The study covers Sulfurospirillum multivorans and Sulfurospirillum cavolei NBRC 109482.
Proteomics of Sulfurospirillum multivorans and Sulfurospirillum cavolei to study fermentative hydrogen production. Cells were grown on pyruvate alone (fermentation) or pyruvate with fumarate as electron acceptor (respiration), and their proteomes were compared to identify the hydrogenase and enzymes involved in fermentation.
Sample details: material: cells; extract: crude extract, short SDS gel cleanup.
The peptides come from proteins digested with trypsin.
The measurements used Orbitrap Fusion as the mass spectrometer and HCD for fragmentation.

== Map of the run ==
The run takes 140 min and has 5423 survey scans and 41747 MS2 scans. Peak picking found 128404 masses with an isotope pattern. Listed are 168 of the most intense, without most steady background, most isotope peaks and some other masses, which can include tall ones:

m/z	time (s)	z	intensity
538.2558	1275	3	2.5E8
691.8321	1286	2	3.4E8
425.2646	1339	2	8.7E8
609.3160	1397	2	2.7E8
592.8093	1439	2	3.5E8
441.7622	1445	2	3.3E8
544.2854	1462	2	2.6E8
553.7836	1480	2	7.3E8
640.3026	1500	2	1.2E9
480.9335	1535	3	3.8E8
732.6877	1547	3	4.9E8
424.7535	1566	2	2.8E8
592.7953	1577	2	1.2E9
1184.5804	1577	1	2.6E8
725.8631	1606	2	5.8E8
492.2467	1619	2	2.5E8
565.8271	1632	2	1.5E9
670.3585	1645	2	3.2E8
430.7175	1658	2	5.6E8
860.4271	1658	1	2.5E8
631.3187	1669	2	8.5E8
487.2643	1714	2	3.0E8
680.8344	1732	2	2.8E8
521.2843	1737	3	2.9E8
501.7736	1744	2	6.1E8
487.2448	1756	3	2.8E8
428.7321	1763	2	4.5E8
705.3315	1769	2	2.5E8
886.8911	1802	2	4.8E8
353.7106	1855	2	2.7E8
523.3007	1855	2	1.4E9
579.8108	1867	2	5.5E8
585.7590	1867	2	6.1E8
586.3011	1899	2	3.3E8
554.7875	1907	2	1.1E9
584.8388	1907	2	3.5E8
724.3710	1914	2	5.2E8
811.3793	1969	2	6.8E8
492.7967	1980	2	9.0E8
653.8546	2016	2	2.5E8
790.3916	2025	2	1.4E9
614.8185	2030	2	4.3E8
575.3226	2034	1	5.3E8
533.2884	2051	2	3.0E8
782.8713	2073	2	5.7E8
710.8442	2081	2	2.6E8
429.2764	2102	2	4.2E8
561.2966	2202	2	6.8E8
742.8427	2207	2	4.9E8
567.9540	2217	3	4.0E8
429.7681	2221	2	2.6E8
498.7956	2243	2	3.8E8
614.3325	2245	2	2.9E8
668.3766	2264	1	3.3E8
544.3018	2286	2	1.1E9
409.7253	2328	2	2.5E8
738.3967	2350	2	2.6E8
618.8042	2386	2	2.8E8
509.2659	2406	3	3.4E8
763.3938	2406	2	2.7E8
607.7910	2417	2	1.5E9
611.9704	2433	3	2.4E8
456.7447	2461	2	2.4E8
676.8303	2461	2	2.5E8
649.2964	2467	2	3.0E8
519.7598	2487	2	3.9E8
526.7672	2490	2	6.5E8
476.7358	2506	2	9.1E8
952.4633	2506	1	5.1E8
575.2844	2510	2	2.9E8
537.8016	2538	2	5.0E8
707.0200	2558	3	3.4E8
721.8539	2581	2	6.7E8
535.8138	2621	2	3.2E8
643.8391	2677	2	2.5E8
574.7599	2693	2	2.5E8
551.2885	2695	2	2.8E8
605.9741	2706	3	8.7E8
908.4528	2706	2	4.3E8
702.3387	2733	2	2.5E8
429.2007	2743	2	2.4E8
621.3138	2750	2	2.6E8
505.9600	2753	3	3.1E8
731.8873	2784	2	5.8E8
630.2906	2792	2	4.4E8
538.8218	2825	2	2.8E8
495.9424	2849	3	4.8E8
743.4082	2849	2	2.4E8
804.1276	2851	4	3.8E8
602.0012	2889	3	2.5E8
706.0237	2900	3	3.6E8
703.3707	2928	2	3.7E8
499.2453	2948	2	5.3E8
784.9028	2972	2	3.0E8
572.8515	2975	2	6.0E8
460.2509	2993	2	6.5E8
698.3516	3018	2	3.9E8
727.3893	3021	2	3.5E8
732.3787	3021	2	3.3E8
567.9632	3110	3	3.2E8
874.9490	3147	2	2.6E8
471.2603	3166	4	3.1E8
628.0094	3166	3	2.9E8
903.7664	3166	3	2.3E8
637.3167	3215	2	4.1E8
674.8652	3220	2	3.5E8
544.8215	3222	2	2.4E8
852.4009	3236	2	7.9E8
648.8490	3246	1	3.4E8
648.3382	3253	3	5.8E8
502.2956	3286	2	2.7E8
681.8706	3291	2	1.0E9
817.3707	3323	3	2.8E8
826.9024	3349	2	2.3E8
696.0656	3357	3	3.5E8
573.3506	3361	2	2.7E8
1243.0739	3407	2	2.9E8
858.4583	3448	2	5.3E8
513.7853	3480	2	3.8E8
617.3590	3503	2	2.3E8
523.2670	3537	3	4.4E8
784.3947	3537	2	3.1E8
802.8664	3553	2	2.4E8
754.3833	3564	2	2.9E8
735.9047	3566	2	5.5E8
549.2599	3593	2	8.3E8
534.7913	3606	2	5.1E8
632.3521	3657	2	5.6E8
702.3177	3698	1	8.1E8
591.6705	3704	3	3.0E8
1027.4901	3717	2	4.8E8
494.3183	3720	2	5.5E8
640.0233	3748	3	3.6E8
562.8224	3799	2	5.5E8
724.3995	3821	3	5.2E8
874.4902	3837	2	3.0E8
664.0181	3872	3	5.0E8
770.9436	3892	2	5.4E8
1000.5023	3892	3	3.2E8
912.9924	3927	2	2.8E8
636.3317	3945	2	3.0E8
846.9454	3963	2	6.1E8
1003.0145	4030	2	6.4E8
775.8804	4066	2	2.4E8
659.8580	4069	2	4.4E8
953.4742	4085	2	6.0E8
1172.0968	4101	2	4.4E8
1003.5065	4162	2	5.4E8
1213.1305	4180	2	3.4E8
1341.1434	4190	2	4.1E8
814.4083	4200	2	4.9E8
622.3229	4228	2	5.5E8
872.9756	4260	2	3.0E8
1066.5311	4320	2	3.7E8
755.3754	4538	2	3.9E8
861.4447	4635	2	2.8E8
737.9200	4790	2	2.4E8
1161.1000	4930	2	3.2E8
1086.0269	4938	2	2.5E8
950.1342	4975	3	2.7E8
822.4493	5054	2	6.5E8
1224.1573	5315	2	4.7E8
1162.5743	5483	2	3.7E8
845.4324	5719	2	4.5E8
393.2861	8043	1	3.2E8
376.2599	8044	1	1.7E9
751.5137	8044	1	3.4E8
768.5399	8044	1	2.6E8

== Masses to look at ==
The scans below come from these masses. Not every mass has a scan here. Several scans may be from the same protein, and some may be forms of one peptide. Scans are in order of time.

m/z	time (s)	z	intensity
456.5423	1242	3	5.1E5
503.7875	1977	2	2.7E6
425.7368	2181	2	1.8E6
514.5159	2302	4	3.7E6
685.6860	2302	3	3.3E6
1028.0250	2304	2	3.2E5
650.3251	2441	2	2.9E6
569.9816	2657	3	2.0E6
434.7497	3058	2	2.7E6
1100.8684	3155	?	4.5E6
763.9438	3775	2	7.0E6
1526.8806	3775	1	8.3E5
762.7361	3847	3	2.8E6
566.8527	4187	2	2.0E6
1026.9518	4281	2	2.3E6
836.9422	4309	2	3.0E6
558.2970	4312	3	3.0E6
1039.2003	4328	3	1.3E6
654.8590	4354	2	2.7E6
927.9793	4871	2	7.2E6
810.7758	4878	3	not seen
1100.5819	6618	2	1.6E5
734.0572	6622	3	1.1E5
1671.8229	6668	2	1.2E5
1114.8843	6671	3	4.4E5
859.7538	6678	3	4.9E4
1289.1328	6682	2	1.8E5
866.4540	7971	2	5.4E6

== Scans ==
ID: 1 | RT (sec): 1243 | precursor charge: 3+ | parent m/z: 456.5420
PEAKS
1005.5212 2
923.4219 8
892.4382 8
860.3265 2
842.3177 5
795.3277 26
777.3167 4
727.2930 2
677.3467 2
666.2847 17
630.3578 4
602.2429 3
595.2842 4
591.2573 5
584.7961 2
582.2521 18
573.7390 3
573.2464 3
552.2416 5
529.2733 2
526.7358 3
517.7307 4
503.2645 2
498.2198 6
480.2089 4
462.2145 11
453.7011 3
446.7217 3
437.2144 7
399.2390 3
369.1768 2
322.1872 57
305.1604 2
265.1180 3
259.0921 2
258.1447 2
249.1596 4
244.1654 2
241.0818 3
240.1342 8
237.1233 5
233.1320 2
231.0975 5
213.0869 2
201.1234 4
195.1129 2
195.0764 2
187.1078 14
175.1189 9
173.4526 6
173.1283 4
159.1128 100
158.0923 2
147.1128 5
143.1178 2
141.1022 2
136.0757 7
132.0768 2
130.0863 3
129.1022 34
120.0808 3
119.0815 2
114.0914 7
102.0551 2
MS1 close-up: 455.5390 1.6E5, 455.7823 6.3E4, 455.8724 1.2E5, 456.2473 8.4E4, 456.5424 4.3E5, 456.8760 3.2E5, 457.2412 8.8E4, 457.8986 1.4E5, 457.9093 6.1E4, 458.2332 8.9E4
Labelled peaks:
175.12	y1
322.19	y2
437.21	y3
552.24	y4
666.28	y5
795.33	y6
923.42	y7
462.21	y7²⁺
526.74	y8²⁺
591.26	y9²⁺
187.11	b2
158.09	y1-NH3
305.16	y2-NH3
777.32	y6-H2O
453.70	y7-NH3²⁺
517.73	y8-H2O²⁺
582.25	y9-H2O²⁺
159.11	a2
231.10	int. EE-CO
240.13	int. EK-H2O
241.08	int. EE-H2O
258.14	int. EK
259.09	int. EE
102.06	Imm-E
120.08	Imm-F
Rank 1: SVEEKENDDFR 99%
Source protein: sulfate adenylyltransferase (cysN, A0AA86ANV6)

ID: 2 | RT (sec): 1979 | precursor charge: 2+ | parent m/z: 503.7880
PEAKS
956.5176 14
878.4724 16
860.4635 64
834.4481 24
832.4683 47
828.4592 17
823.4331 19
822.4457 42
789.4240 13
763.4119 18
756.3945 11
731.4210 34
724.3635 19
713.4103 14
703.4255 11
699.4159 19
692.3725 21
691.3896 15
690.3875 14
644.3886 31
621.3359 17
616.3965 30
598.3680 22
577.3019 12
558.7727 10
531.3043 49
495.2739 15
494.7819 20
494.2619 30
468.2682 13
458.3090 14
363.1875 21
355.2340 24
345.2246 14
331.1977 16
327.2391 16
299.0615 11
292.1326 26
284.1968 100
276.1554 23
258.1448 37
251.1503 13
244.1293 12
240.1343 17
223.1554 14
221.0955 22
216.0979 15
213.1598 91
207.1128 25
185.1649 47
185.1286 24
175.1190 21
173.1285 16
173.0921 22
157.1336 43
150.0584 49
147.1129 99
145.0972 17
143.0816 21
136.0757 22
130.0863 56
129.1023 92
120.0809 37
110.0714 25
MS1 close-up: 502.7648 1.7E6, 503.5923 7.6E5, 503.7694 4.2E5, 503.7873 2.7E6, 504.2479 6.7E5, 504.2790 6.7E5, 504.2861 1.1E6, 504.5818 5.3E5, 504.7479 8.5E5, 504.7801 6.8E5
Labelled peaks:
147.11	y1
276.16	y2
363.19	y3
531.30	b4
644.39	b5
731.42	b6
860.46	b7
129.10	y1-H2O
130.09	y1-NH3
258.14	y2-H2O
713.41	b6-H2O
616.40	a5
703.43	a6
832.47	a7
494.78	parent-H2O²⁺
495.27	parent-NH3²⁺
120.08	Imm-F
Rank 1: RLFNISEK 95%
Source protein: phosphatidylserine decarboxylase (psd1, A0AA86AK61)

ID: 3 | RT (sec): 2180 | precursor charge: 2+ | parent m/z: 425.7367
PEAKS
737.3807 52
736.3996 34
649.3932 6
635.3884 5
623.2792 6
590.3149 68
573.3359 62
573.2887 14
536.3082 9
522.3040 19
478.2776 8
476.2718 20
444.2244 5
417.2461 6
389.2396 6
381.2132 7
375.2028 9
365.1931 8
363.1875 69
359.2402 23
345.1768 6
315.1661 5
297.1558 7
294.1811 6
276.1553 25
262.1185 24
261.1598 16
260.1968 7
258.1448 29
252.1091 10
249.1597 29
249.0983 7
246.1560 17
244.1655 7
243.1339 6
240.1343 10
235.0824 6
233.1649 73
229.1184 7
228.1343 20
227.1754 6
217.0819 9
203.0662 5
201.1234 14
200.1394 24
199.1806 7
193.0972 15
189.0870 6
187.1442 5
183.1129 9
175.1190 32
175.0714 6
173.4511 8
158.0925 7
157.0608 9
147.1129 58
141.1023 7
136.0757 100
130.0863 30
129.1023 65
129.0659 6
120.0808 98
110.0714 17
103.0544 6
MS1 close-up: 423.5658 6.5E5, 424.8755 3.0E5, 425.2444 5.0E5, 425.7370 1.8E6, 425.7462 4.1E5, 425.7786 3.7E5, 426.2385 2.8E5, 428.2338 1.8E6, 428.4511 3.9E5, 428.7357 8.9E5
Relative to scan 2, the neutral mass is about 156.10 Da lighter. Recurring here: that scan's y1, y2 and y3. Moved by the same mass: scan 2's b4 to 375.20 (b3 here).
Labelled peaks:
147.11	y1
276.16	y2
363.19	y3
476.27	y4
590.31	y5
737.38	y6
261.16	b2
375.20	b3
129.10	y1-H2O
130.09	y1-NH3
258.14	y2-H2O
345.18	y3-H2O
573.29	y5-NH3
233.16	a2
183.11	int. IS-H2O
189.09	int. SE-CO
200.14	int. NI-CO
201.12	int. IS
217.08	int. SE
228.13	int. NI
262.12	int. FN
297.16	int. NIS-H2O
315.17	int. NIS
120.08	Imm-F
Rank 1: LFNISEK 99%
Source protein: phosphatidylserine decarboxylase (psd1, A0AA86AK61)

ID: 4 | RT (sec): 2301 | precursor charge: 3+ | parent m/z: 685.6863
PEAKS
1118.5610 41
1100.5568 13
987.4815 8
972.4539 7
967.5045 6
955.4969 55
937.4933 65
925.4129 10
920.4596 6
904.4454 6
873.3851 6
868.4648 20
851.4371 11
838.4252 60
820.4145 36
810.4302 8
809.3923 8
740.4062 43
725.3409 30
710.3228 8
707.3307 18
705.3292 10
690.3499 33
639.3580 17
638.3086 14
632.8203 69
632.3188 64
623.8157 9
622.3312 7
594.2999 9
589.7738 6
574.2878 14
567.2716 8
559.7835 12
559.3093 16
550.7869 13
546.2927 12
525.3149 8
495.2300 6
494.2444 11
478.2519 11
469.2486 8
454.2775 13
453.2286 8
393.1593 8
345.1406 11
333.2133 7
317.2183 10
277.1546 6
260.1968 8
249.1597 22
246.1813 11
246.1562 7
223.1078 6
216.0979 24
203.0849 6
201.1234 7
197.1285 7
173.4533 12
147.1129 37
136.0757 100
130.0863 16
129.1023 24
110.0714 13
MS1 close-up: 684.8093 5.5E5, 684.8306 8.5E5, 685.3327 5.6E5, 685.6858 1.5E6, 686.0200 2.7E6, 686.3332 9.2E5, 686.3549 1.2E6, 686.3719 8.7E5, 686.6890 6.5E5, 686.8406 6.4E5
Labelled peaks:
147.11	y1
246.18	y2
317.22	y3
454.28	y4
525.31	y5
639.36	y6
740.41	y7
868.46	y8
955.50	y9
478.25	y9²⁺
1118.56	y10
559.78	y10²⁺
203.08	b2
453.23	b4
567.27	b5
638.31	b6
725.34	b7
838.43	b8
937.49	b9
469.25	b9²⁺
1100.56	b10
550.79	b10²⁺
594.30	b11²⁺
129.10	y1-H2O
130.09	y1-NH3
622.33	y6-NH3
851.44	y8-NH3
707.33	b7-H2O
820.41	b8-H2O
920.46	b9-NH3
810.43	a8
201.12	int. SL
216.10	int. SQ
110.07	Imm-H
136.08	Imm-Y
Rank 1: MALHNASLVYSQTNAHAVK 99%
Source protein: 3-methyl-2-oxobutanoate hydroxymethyltransferase (panB, A0AA86E1K0)

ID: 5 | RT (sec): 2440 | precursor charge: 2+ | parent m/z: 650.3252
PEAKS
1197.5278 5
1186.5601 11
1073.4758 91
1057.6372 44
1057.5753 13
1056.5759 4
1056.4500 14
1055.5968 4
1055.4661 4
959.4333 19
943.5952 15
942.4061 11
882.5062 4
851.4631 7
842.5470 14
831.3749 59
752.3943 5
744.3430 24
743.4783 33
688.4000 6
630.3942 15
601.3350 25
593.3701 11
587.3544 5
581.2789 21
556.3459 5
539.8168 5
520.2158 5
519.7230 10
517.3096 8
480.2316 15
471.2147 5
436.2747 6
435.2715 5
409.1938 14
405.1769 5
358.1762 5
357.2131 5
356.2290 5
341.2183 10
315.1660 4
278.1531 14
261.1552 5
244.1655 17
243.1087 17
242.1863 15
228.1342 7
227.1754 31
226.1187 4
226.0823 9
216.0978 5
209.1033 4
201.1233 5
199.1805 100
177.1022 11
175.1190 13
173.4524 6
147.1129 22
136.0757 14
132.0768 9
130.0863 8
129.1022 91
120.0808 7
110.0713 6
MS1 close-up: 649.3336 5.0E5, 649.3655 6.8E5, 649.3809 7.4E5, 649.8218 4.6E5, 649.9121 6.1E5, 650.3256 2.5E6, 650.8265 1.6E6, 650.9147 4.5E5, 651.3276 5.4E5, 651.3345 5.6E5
Labelled peaks:
147.11	y1
278.15	y2
409.19	y3
480.23	y4
581.28	y5
744.34	y6
831.37	y7
959.43	y8
1073.48	y9
1186.56	y10
227.18	b2
341.22	b3
129.10	y1-H2O
130.09	y1-NH3
942.41	y8-NH3
471.21	y8-H2O²⁺
1055.47	y9-H2O
1056.45	y9-NH3
199.18	a2
216.10	int. QS
228.13	int. IN
243.11	int. NQ
136.08	Imm-Y
Rank 1: IINQSYTAMMK 99%
Source protein: phosphatidylserine decarboxylase (psd1, A0AA86AK61)
Probably co-isolated: IKNTVILATVAR, 2+, precursor 649.91. Ions: y1 175.12, b2 242.19, b3 356.23, y5 517.31, b5 556.35, y6 630.39, y7 743.48, y8 842.55, y9 943.60, y10 1057.64

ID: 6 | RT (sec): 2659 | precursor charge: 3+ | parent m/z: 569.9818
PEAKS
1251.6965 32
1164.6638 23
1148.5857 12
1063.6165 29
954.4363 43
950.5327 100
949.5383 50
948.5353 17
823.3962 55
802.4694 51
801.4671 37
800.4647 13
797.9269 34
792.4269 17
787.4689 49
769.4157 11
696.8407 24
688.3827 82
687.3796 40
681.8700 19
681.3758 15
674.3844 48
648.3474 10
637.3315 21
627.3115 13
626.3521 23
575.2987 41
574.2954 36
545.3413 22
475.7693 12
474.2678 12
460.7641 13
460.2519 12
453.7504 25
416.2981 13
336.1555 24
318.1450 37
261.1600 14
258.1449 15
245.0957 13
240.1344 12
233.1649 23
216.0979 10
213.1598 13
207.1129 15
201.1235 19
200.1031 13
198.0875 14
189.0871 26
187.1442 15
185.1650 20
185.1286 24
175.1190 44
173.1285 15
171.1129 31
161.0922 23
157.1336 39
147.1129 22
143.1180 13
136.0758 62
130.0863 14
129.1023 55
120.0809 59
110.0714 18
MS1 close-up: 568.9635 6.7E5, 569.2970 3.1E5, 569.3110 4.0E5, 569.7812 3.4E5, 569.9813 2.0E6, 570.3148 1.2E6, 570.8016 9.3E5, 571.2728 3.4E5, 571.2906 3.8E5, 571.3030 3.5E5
Labelled peaks:
175.12	y1
416.30	y3
545.34	y4
674.38	y5
787.47	y6
950.53	y7
475.77	y7²⁺
1063.62	y8
1164.66	y9
1251.70	y10
626.35	y10²⁺
769.42	y13²⁺
797.93	y14²⁺
171.11	b2
258.14	b3
681.38	y11-H2O²⁺
681.87	y11-NH3²⁺
240.13	b3-H2O
627.31	b7-H2O
143.12	a2
198.09	int. GSA-H2O
216.10	int. GSA
136.08	Imm-Y
Rank 1: IGSAQSTIYLEEIKR 99%
Source protein: sulfate adenylyltransferase (cysN, A0AA86ANV6)

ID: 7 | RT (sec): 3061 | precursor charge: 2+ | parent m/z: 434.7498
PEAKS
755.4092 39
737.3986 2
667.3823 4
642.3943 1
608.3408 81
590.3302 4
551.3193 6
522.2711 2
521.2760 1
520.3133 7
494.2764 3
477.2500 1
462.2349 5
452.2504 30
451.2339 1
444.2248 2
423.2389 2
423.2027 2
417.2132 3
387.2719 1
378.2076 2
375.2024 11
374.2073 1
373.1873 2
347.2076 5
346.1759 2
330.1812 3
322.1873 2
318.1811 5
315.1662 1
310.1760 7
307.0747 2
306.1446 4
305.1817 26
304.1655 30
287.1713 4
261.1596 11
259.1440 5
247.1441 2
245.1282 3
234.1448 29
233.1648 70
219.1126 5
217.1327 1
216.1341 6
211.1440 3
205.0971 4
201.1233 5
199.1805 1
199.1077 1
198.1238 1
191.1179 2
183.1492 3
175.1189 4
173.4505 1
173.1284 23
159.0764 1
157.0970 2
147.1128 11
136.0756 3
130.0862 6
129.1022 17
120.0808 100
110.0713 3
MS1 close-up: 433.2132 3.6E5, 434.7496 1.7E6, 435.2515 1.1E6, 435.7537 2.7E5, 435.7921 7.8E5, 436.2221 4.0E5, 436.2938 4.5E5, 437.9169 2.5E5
Labelled peaks:
147.11	y1
234.14	y2
305.18	y3
452.25	y4
551.32	y5
608.34	y6
755.41	y7
378.21	y7²⁺
261.16	b2
318.18	b3
129.10	y1-H2O
130.09	y1-NH3
216.13	y2-H2O
287.17	y3-H2O
590.33	y6-H2O
737.40	y7-H2O
233.16	a2
157.10	int. GV
159.08	int. AS
191.12	int. FA-CO
205.10	int. FG
219.11	int. FA
247.14	int. VF
304.17	int. FGV
306.14	int. FAS
375.20	int. GVFA
451.23	int. FGVF
120.08	Imm-F
Rank 1: LFGVFASK 99%
Source protein: phosphatidylserine decarboxylase (psd1, A0AA86AK61)

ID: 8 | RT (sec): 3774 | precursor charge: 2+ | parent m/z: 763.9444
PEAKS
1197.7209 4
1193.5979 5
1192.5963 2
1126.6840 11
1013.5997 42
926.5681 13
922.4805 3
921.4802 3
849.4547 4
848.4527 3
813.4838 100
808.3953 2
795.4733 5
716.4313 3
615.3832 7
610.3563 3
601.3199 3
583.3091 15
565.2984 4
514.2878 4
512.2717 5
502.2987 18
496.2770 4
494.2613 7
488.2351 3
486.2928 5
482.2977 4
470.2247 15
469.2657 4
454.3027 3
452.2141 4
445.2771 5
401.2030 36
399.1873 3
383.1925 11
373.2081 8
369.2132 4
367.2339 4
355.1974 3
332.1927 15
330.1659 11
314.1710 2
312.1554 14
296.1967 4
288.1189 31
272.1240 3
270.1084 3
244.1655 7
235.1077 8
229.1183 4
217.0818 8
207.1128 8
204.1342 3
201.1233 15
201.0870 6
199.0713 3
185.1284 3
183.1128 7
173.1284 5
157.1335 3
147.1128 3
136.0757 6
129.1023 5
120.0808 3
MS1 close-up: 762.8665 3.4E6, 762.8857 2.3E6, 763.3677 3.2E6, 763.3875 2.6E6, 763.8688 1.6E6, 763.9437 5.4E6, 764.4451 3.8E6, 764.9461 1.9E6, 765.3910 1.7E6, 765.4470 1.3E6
Labelled peaks:
147.11	y1
204.13	y2
332.19	y4
445.28	y5
502.30	y6
615.38	y7
716.43	y8
813.48	y9
926.57	y10
1013.60	y11
1126.68	y12
1197.72	y13
201.12	b2
330.17	b3
401.20	b4
514.29	b5
601.32	b6
129.10	y1-H2O
795.47	y9-H2O
183.11	b2-H2O
312.16	b3-H2O
383.19	b4-H2O
496.28	b5-H2O
583.31	b6-H2O
173.13	a2
373.21	a4
486.29	a5
157.13	int. AI-CO
185.13	int. AI
199.07	int. SE-H2O
201.09	int. EA
217.08	int. SE
270.11	int. SEA-H2O
288.12	int. SEA
314.17	int. EAI
369.21	int. PTIG
482.30	int. PTIGI
Rank 1: ISEAISIPTIGIGAGK 99%
Source protein: 3-methyl-2-oxobutanoate hydroxymethyltransferase (panB, A0AA86E1K0)

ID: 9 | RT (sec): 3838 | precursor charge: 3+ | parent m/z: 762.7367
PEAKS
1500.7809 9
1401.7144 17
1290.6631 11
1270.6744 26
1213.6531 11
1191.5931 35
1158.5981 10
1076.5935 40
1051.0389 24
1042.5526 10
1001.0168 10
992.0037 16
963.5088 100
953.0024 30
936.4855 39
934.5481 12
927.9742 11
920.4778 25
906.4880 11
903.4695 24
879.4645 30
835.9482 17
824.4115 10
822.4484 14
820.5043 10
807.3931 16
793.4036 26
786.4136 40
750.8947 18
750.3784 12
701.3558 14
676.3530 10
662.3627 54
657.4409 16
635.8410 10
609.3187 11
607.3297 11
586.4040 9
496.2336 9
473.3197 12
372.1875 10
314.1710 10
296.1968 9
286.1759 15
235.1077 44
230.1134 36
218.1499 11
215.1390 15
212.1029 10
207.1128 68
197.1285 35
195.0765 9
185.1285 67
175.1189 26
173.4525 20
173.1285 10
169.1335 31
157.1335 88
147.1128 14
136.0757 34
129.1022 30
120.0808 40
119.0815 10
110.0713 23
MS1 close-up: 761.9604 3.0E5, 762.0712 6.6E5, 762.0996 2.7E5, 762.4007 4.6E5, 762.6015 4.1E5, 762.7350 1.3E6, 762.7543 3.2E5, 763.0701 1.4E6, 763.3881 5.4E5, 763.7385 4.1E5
Labelled peaks:
175.12	y1
662.36	y5
793.40	y6
906.49	y7
963.51	y8
1076.59	y9
1213.65	y10
607.33	y10²⁺
1270.67	y11
635.84	y11²⁺
1401.71	y12
701.36	y12²⁺
1500.78	y13
750.89	y13²⁺
786.41	y14²⁺
835.95	y15²⁺
879.46	y16²⁺
936.49	y17²⁺
1051.04	y19²⁺
185.13	b2
286.18	b3
927.97	y17-NH3²⁺
992.00	y18-NH3²⁺
1191.59	b12-H2O
157.13	a2
197.13	int. LT-H2O
212.10	int. TQ-H2O
215.14	int. LT
230.11	int. TQ
372.19	int. NSVA
110.07	Imm-H
136.08	Imm-Y
Rank 1: ALTQNSVAVMGHIGLMPQYVR at M+1 99%
Source protein: 3-methyl-2-oxobutanoate hydroxymethyltransferase (panB, A0AA86E1K0)

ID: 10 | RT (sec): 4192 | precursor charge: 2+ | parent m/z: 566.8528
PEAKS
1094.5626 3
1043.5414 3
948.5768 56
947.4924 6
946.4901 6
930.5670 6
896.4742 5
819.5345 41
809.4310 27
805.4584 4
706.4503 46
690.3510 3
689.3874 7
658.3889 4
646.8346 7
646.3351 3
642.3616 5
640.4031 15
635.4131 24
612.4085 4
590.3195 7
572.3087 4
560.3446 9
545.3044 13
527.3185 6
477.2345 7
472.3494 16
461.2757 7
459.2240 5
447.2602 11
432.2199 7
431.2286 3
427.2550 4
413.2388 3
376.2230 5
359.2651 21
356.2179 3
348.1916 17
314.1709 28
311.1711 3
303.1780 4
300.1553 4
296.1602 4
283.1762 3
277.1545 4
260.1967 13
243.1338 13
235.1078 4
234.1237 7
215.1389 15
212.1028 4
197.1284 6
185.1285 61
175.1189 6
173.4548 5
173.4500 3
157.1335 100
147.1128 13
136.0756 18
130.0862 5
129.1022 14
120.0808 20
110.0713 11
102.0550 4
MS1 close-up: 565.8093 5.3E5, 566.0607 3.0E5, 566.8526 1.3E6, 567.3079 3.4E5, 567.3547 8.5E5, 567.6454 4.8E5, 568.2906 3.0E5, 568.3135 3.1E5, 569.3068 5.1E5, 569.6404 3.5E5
Labelled peaks:
147.11	y1
260.20	y2
359.27	y3
472.35	y4
635.41	y5
706.45	y6
819.53	y7
948.58	y8
185.13	b2
314.17	b3
427.26	b4
129.10	y1-H2O
130.09	y1-NH3
930.57	y8-H2O
296.16	b3-H2O
157.13	a2
215.14	int. LE-CO
235.11	int. AY
243.13	int. LE
277.15	int. YI
348.19	int. LAY
356.22	int. LEL
376.22	int. YIV
447.26	int. AYIV
461.28	int. LAYI
477.23	int. ELAY
102.06	Imm-E
136.08	Imm-Y
Rank 1: ALELAYIVLK 99%
Source protein: dITP/XTP pyrophosphatase (ntpA, A0AA86APW1)

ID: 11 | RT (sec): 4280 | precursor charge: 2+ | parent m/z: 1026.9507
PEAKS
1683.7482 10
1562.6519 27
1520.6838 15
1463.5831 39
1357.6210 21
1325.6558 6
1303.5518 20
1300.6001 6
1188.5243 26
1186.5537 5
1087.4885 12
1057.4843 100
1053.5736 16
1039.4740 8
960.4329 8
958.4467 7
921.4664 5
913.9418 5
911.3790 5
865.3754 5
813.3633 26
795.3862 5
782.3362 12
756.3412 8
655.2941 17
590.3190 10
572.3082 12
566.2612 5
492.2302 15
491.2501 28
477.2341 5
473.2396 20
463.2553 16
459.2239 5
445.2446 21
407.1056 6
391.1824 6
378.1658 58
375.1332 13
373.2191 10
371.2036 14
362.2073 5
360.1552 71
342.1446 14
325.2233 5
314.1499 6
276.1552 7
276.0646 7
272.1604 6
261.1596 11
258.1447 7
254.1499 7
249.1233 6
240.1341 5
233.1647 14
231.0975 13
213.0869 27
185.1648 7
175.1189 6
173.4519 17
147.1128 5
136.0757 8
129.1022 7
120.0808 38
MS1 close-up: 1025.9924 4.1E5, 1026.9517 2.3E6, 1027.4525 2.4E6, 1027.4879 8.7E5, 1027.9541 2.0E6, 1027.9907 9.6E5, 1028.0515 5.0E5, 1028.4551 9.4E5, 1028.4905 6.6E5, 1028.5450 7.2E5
Labelled peaks:
147.11	y1
276.16	y2
391.18	y3
492.23	y4
655.29	y5
756.34	y6
813.36	y7
960.43	y8
1057.48	y9
1188.52	y10
1303.55	y11
1463.58	y12
1562.65	y13
231.10	b2
378.17	b3
491.25	b4
590.32	b5
865.38	b7
129.10	y1-H2O
258.14	y2-H2O
1039.47	y9-H2O
213.09	b2-H2O
360.16	b3-H2O
473.24	b4-H2O
572.31	b5-H2O
463.26	a4
233.16	int. FI-CO
249.12	int. TF
261.16	int. FI
276.06	int. C[Carbamidomethyl]D
362.21	int. TFI
375.13	int. VC[Carbamidomethyl]D
407.11	int. C[Carbamidomethyl]DM
566.26	int. PFGTY
120.08	Imm-F
136.08	Imm-Y
Rank 1: ETFIVC[Carbamidomethyl]DMPFGTYTDEK 99%
Source protein: 3-methyl-2-oxobutanoate hydroxymethyltransferase (panB, A0AA86E1K0)
Probably co-isolated: IGTVYYGNVEYYMQPTR, 2+, precursor 1027.49. Ions: y1 175.12, b3 272.16, y3 373.22, y6 795.39, y7 958.45, y8 1087.49, y9 1186.55, y10 1300.60, y11 1357.62, y12 1520.68, y13 1683.75

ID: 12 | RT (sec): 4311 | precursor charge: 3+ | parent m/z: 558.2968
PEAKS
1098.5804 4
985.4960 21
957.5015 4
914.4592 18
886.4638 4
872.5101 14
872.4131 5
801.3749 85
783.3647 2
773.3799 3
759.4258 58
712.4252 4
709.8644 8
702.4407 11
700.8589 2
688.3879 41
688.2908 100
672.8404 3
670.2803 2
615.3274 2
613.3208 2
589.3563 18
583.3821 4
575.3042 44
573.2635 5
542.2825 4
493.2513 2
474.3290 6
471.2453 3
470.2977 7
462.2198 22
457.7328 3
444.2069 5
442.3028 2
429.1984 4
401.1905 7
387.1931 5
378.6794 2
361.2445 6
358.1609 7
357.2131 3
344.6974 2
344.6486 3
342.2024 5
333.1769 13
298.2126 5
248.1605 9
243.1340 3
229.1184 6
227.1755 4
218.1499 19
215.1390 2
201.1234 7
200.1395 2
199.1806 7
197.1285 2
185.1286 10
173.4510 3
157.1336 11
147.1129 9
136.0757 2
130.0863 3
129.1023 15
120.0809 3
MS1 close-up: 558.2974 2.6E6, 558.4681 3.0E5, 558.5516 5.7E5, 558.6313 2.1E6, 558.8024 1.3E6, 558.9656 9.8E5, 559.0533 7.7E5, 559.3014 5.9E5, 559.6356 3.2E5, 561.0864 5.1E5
Labelled peaks:
147.11	y1
218.15	y2
333.18	y3
462.22	y4
575.30	y5
688.39	y6
344.70	y6²⁺
759.43	y7
872.51	y8
573.26	b5
688.29	b6
344.65	b6²⁺
801.37	b7
401.19	b7²⁺
914.46	b8
457.73	b8²⁺
985.50	b9
493.25	b9²⁺
1098.58	b10
129.10	y1-H2O
130.09	y1-NH3
200.14	y2-H2O
201.12	y2-NH3
444.21	y4-H2O
670.28	b6-H2O
783.36	b7-H2O
773.38	a7
886.46	a8
957.50	a9
157.13	int. LA-CO
185.13	int. LA
199.18	int. IL-CO
215.14	int. IE-CO
227.18	int. IL
229.12	int. DI
243.13	int. IE
298.21	int. ILA
342.20	int. DIL
358.16	int. EDI
429.20	int. IEDA
471.25	int. EDIL
Rank 1: GRTEEDILALIEDAK 99%
Source protein: 3-methyl-2-oxobutanoate hydroxymethyltransferase (panB, A0AA86E1K0)

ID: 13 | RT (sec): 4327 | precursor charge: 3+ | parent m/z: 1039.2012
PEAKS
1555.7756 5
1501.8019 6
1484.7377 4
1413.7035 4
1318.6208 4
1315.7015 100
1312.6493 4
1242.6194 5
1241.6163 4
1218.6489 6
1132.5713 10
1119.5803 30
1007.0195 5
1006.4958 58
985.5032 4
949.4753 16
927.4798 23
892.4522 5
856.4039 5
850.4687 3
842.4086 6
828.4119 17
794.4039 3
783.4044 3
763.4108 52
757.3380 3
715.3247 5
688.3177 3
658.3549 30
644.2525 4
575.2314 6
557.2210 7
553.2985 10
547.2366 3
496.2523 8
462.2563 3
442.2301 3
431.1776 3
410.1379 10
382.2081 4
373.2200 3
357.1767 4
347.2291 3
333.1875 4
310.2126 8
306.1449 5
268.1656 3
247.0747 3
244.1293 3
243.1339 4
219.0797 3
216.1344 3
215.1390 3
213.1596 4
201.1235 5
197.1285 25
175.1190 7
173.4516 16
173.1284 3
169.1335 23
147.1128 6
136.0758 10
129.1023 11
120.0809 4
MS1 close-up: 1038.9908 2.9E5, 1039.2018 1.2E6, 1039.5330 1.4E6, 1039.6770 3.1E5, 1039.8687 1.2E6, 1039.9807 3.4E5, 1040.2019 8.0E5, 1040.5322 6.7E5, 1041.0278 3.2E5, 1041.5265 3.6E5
Labelled peaks:
175.12	y1
333.19	y3
496.25	y4
763.41	y7
382.21	y7²⁺
892.45	y8
949.48	y9
1006.50	y10
1119.58	y11
1218.65	y12
1315.70	y13
658.35	y13²⁺
1501.80	y15
243.13	b2
715.32	b6
828.41	b7
927.48	b8
1242.62	b11
842.41	b16-H2O²⁺
215.14	a2
169.13	int. VP-CO
173.13	int. LS-CO
197.13	int. VP
201.12	int. LS
213.16	int. IV
216.13	int. DK-CO
244.13	int. DK
268.17	int. PGI
310.21	int. PVL
357.18	int. LGGE
431.18	int. LSDD
442.23	int. NDIV
553.30	int. PVLGGE
136.08	Imm-Y
Rank 1: LEDKNDIVLSDDSGISVPVLGGEPGIYSAR 99%
Source protein: dITP/XTP pyrophosphatase (ntpA, A0AA86APW1)

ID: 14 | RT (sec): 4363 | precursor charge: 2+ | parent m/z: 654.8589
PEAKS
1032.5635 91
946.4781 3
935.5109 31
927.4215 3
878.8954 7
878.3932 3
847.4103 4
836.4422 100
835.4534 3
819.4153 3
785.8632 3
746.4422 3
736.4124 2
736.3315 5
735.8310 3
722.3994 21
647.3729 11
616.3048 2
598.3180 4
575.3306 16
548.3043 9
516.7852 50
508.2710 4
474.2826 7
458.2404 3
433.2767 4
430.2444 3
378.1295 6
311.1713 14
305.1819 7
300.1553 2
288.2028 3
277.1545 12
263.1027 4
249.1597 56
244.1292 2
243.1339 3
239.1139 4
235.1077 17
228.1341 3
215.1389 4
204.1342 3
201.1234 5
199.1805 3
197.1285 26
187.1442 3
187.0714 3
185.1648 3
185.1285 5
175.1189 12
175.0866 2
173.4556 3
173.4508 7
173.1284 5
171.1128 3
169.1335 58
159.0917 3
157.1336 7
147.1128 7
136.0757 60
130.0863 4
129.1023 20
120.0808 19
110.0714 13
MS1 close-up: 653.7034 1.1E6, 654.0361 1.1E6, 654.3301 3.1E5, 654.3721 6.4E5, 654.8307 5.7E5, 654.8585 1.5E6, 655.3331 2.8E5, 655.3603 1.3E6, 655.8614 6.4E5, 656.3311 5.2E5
Labelled peaks:
175.12	y1
288.20	y2
474.28	y3
575.33	y4
722.40	y5
836.44	y6
935.51	y7
1032.56	y8
516.79	y8²⁺
598.32	y9²⁺
277.15	b2
819.42	y6-NH3
508.27	y8-NH3²⁺
249.16	a2
169.13	int. PV-CO
197.13	int. PV
311.17	int. PVN
458.24	int. PVNF
120.08	Imm-F
136.08	Imm-Y
159.09	Imm-W
Rank 1: LYPVNFTWLR 99%
Source protein: phosphatidylserine decarboxylase (psd1, A0AA86AK61)
Probably co-isolated: DFDITHTPMFHQVEGLVVDKTGK, 4+, precursor 654.33. Ions: y1 147.11, y2 204.13, b2 263.10, y3 305.18, b3 378.13, y4 433.28, y5 548.30, y6 647.37, y7 746.44, b8 927.42

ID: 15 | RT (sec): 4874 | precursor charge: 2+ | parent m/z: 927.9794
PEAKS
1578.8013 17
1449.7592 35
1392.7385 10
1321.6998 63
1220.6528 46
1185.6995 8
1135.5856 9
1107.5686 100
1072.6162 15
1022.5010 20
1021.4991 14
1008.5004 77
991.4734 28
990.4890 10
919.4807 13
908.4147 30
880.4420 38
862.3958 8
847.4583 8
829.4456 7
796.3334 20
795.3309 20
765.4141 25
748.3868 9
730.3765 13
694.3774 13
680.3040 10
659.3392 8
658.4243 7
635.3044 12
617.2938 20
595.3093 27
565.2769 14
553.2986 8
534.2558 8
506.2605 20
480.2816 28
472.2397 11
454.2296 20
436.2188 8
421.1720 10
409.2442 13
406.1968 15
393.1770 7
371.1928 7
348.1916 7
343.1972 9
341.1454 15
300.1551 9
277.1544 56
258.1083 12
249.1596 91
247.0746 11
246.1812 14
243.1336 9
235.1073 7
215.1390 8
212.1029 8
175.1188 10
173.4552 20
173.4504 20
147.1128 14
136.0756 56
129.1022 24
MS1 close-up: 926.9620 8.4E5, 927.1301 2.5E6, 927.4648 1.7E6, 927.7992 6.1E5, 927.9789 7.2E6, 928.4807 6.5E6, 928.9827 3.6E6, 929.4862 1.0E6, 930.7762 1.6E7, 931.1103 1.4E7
Labelled peaks:
147.11	y1
246.18	y2
409.24	y3
480.28	y4
595.31	y5
694.38	y6
765.41	y7
880.44	y8
1008.50	y9
1107.57	y10
1220.65	y11
1321.70	y12
1392.74	y13
1449.76	y14
1578.80	y15
277.15	b2
406.20	b3
534.26	b5
635.30	b6
748.39	b7
847.46	b8
129.10	y1-H2O
990.49	y9-H2O
991.47	y9-NH3
617.29	b6-H2O
730.38	b7-H2O
829.45	b8-H2O
249.16	a2
506.26	a5
215.14	int. TL
235.11	int. AY
243.13	int. LE
258.11	int. EGA
300.16	int. LEG
343.20	int. GATL
371.19	int. LEGA
136.08	Imm-Y
Rank 1: YLEGATLVQDAVDAYVK 99%
Source protein: 3-methyl-2-oxobutanoate hydroxymethyltransferase (panB, A0AA86E1K0)
Probably co-isolated: MDINDDQILKVEGTALILDDSMTAR, 3+, precursor 926.46. Ions: y1 175.12, b2 247.07, y5 565.28, y6 680.30, y7 795.33, y8 908.41, y9 1021.50

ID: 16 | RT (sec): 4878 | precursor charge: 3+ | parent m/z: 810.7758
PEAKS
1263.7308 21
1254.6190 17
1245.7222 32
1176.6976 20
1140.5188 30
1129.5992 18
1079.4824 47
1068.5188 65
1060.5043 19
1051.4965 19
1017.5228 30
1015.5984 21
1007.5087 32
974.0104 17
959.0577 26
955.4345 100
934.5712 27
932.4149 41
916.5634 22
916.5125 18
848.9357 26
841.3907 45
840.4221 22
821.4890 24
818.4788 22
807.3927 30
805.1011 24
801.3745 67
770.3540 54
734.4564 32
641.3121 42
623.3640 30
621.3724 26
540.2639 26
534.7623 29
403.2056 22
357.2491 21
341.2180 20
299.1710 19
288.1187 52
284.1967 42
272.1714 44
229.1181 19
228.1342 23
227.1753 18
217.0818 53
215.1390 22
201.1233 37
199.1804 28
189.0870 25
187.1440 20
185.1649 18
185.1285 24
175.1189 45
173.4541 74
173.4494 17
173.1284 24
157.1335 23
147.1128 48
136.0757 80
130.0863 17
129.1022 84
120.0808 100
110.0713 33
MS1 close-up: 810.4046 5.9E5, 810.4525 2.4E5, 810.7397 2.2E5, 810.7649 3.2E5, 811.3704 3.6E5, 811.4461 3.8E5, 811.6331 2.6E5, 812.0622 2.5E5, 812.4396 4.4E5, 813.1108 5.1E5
Labelled peaks:
175.12	y1
403.21	y3
540.26	y4
641.31	y5
770.35	y6
841.39	y7
955.43	y8
1068.52	y9
534.76	y9²⁺
1254.62	y11
848.94	y15²⁺
974.01	y17²⁺
1017.52	y18²⁺
284.20	b3
621.37	b6
734.46	b7
821.49	b8
934.57	b9
1176.70	b11
1263.73	b12
1051.50	y9-NH3
840.42	y15-NH3²⁺
916.56	b9-H2O
1245.72	b12-H2O
623.36	b12-H2O²⁺
805.10	parent-NH3³⁺
173.13	int. IS-CO
189.09	int. ES-CO
199.18	int. LI-CO
201.12	int. IS
217.08	int. ES
227.18	int. LI
228.13	int. LN
299.17	int. LNA
110.07	Imm-H
Rank 1: LGLISHISILESVLNAETHNNR 99%
Source protein: Uncharacterized protein (SMUL_1739, A0AA86AMJ2)

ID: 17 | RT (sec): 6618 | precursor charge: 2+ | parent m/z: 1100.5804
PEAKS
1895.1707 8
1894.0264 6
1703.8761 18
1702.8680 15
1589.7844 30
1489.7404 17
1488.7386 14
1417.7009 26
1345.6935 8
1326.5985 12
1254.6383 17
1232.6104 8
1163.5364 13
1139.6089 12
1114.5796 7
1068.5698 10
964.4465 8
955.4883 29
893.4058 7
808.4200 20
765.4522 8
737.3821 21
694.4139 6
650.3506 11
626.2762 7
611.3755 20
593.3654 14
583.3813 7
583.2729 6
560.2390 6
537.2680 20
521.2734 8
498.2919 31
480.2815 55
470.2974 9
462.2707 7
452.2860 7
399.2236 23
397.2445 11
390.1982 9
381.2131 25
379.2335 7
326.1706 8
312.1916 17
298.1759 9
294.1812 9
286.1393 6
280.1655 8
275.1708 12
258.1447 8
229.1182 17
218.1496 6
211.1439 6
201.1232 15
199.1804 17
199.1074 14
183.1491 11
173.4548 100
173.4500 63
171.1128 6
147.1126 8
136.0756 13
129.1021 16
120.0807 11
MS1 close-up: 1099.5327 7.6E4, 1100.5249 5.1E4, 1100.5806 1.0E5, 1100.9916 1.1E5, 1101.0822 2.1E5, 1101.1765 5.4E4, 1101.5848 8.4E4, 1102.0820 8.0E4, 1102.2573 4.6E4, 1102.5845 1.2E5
Labelled peaks:
147.11	y1
275.17	y2
390.20	y3
537.27	y4
650.35	y5
737.38	y6
808.42	y7
955.49	y8
1068.57	y9
1139.61	y10
1254.64	y11
1417.70	y12
1488.74	y13
1589.78	y14
1702.87	y15
199.11	b2
312.19	b3
399.22	b4
498.29	b5
611.38	b6
129.10	y1-H2O
258.14	y2-NH3
294.18	b3-H2O
381.21	b4-H2O
480.28	b5-H2O
593.37	b6-H2O
694.41	b7-H2O
765.45	b8-H2O
1114.58	b11-H2O
171.11	a2
470.30	a5
583.38	a6
183.15	int. PL-CO
201.12	int. LS
211.14	int. PL
280.17	int. PLS-H2O
298.18	int. PLS
397.24	int. PLSV
120.08	Imm-F
136.08	Imm-Y
1489.74	y13 13C
1703.88	y15 13C
Rank 1: TPLSVITAYDALFASLFDQK 99%
Source protein: 3-methyl-2-oxobutanoate hydroxymethyltransferase (panB, A0AA86E1K0)

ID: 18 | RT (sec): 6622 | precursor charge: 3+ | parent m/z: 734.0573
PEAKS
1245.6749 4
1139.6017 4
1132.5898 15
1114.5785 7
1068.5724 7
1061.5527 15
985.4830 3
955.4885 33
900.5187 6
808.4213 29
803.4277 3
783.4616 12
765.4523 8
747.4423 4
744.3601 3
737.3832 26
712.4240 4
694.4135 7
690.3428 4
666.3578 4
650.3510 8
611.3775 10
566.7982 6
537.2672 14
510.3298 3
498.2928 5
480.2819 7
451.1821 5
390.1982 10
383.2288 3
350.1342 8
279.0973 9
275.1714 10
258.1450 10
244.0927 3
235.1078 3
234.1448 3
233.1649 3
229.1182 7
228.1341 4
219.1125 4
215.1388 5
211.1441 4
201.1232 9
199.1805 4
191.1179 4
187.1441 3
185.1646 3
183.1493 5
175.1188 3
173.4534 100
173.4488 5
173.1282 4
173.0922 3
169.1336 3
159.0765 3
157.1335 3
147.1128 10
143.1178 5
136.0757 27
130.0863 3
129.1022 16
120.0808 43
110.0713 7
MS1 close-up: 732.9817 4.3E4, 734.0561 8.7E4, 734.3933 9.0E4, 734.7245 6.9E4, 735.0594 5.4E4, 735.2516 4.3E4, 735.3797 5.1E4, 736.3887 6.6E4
The same neutral mass as scan 17, at another charge and at about the same time. The peaks in common include scan 17's y3, y4, y5, y6, y7, y8, y9 and y10.
Labelled peaks:
147.11	y1
275.17	y2
390.20	y3
537.27	y4
650.35	y5
737.38	y6
808.42	y7
955.49	y8
1068.57	y9
1139.60	y10
498.29	b5
611.38	b6
712.42	b7
783.46	b8
1061.55	b10
1132.59	b11
1245.67	b12
129.10	y1-H2O
130.09	y1-NH3
258.15	y2-NH3
480.28	b5-H2O
694.41	b7-H2O
765.45	b8-H2O
1114.58	b11-H2O
159.08	int. AS
173.09	int. TA
173.13	int. LS-CO
183.15	int. PL-CO
187.14	int. IT-CO
191.12	int. FA-CO
201.12	int. LS
211.14	int. PL
215.14	int. IT
219.11	int. FA
235.11	int. AY
244.09	int. DQ
279.10	int. YD
350.13	int. AYD
451.18	int. TAYD
510.33	int. PLSVI
120.08	Imm-F
136.08	Imm-Y
Rank 1: TPLSVITAYDALFASLFDQK 98%
Source protein: 3-methyl-2-oxobutanoate hydroxymethyltransferase (panB, A0AA86E1K0)

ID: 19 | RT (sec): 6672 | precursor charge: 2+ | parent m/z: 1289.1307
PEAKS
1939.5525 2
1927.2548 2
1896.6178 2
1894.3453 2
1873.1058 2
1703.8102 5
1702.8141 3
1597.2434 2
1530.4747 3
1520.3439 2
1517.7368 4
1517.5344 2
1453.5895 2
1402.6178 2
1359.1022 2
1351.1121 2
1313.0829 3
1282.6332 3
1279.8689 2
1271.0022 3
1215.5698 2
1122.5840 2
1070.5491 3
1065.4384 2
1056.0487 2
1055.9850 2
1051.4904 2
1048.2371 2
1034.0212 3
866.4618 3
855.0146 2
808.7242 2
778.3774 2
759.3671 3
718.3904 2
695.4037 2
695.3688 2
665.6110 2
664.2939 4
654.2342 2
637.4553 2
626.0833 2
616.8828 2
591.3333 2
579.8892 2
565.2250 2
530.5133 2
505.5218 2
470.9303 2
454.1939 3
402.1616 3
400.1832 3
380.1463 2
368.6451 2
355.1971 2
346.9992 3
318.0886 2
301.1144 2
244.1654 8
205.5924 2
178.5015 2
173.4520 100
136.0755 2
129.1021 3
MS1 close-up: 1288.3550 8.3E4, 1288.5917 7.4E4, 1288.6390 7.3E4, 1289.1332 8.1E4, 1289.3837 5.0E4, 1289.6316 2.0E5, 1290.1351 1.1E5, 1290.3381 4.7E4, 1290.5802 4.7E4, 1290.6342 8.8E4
Labelled peaks:
244.17	y2
718.39	y6
380.15	b3
565.23	b5
664.29	b6
129.10	y1-H2O
355.20	y3-NH3
759.37	b7-H2O
136.08	Imm-Y
Rank 1: YTDGQVLVWSDMLGFFQAFQPK 60%
Source protein: 3-methyl-2-oxobutanoate hydroxymethyltransferase (panB, A0AA86E1K0), if the peptide is right

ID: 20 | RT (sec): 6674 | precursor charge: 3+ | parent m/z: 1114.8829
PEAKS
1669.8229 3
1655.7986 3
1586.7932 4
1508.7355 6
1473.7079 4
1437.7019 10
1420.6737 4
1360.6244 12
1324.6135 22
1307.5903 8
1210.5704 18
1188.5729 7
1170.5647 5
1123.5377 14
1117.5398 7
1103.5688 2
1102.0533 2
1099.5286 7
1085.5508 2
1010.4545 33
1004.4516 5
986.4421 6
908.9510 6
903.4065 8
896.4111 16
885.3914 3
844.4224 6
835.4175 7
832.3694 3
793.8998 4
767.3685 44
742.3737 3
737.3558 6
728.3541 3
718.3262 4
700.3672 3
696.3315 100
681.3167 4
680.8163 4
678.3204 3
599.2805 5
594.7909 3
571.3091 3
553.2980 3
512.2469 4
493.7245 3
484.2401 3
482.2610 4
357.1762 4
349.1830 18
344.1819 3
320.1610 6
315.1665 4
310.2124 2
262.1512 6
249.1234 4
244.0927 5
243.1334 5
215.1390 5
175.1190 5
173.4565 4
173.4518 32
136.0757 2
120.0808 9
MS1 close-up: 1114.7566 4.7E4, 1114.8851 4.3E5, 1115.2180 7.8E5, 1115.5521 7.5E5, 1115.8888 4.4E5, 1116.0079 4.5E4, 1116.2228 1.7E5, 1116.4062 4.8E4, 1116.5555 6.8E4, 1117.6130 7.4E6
Labelled peaks:
175.12	y1
262.15	y2
349.18	y3
512.25	y4
599.28	y5
696.33	y6
767.37	y7
896.41	y8
1010.45	y9
1123.54	y10
1210.57	y11
1324.61	y12
1437.70	y13
1508.74	y14
1655.80	y15
243.13	b2
344.18	b3
718.33	b7
832.37	b8
903.41	b9
1004.45	b10
1117.54	b11
1188.57	b12
1360.62	b14
1473.71	b15
1586.79	b16
678.32	y6-H2O
1307.59	y12-NH3
1420.67	y13-NH3
484.24	b5-H2O
885.39	b9-H2O
986.44	b10-H2O
1099.53	b11-H2O
1170.56	b12-H2O
1669.82	b17-H2O
215.14	a2
244.09	int. NE
249.12	int. TF
315.17	int. LNS
320.16	int. TFA
357.18	int. LNE
120.08	Imm-F
136.08	Imm-Y
Rank 1: IETGTDTNATLAGDIITFALNSLNEAPSYSSR 99%
Source protein: Uncharacterized protein (SMUL_1739, A0AA86AMJ2)

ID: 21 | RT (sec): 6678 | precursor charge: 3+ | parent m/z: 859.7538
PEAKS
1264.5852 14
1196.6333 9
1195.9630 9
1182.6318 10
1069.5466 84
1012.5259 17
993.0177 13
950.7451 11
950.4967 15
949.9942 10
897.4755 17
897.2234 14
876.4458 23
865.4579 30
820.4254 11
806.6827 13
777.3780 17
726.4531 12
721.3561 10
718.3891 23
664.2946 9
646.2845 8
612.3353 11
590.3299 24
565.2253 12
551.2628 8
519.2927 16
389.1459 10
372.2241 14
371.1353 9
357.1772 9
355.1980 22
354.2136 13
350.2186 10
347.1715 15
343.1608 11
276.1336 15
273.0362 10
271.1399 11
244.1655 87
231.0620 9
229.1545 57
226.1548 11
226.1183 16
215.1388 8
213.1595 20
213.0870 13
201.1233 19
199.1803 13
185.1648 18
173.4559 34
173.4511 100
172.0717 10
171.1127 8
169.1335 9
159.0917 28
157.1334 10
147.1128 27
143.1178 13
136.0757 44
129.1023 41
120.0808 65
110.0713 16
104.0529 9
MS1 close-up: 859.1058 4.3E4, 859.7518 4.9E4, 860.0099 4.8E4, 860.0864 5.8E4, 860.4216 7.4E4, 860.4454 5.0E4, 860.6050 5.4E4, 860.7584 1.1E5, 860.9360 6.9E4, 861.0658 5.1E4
Labelled peaks:
147.11	y1
244.17	y2
372.22	y3
519.29	y4
590.33	y5
718.39	y6
865.46	y7
1012.53	y8
1069.55	y9
1182.63	y10
565.23	b5
664.29	b6
777.38	b7
876.45	b8
1264.59	b11
129.10	y1-H2O
226.15	y2-H2O
354.21	y3-H2O
355.20	y3-NH3
646.28	b6-H2O
143.12	int. LG-CO
171.11	int. LG
185.16	int. VL-CO
213.16	int. VL
226.12	int. QP
276.13	int. FQ
347.17	int. FQA
371.14	int. WSD-H2O
389.15	int. WSD
104.05	Imm-M
120.08	Imm-F
136.08	Imm-Y
159.09	Imm-W
Rank 1: YTDGQVLVWSDMLGFFQAFQPK 99%
Source protein: 3-methyl-2-oxobutanoate hydroxymethyltransferase (panB, A0AA86E1K0)

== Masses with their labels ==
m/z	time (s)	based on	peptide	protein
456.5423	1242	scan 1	SVEEKENDDFR	cysN
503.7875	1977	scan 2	RLFNISEK	psd1
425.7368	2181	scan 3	LFNISEK	psd1
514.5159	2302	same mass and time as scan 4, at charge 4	MALHNASLVYSQTNAHAVK	panB
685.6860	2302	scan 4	MALHNASLVYSQTNAHAVK	panB
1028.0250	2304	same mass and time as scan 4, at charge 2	MALHNASLVYSQTNAHAVK	panB
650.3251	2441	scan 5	IINQSYTAMMK	psd1
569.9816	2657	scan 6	IGSAQSTIYLEEIKR	cysN
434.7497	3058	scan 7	LFGVFASK	psd1
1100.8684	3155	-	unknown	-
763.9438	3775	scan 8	ISEAISIPTIGIGAGK	panB
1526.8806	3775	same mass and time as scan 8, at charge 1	ISEAISIPTIGIGAGK	panB
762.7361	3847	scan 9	ALTQNSVAVMGHIGLMPQYVR at M+1	panB
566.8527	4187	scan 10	ALELAYIVLK	ntpA
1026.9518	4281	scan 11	ETFIVC[Carbamidomethyl]DMPFGTYTDEK	panB
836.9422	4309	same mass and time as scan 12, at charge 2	GRTEEDILALIEDAK	panB
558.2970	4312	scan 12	GRTEEDILALIEDAK	panB
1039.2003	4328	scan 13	LEDKNDIVLSDDSGISVPVLGGEPGIYSAR	ntpA
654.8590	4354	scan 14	LYPVNFTWLR	psd1
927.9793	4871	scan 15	YLEGATLVQDAVDAYVK	panB
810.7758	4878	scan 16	LGLISHISILESVLNAETHNNR	Uncharacterized protein (A0AA86AMJ2)
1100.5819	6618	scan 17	TPLSVITAYDALFASLFDQK	panB
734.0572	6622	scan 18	TPLSVITAYDALFASLFDQK	panB
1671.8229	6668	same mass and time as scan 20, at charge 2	IETGTDTNATLAGDIITFALNSLNEAPSYSSR	Uncharacterized protein (A0AA86AMJ2)
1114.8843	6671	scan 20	IETGTDTNATLAGDIITFALNSLNEAPSYSSR	Uncharacterized protein (A0AA86AMJ2)
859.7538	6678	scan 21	YTDGQVLVWSDMLGFFQAFQPK	panB
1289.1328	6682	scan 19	YTDGQVLVWSDMLGFFQAFQPK (uncertain)	panB, if the peptide is right
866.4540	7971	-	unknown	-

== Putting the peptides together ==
- Scans 1 and 6: 2 peptides of sulfate adenylyltransferase (cysN, A0AA86ANV6). These scans cover residues 209-219 and 336-350 of its 457 residues.
- Scans 2, 3, 5, 7 and 14: 5 peptides of phosphatidylserine decarboxylase (psd1, A0AA86AK61). These scans cover residues 15-22, 31-41, 68-75 and 158-167 of its 296 residues.
- Scans 4, 8, 9, 11, 12, 15, 17, 18 and 21: 8 peptides of 3-methyl-2-oxobutanoate hydroxymethyltransferase (panB, A0AA86E1K0). These scans cover residues 14-33, 74-109, 122-142, 151-165, 188-225 and 230-246 of its 262 residues. Scan 19 may belong here too.
- Scans 10 and 13: 2 peptides of dITP/XTP pyrophosphatase (ntpA, A0AA86APW1). These scans cover residues 93-122 and 218-227 of its 230 residues.
- Scans 16 and 20: 2 peptides of Uncharacterized protein (SMUL_1739, A0AA86AMJ2). These scans cover residues 159-190 and 253-274 of its 343 residues.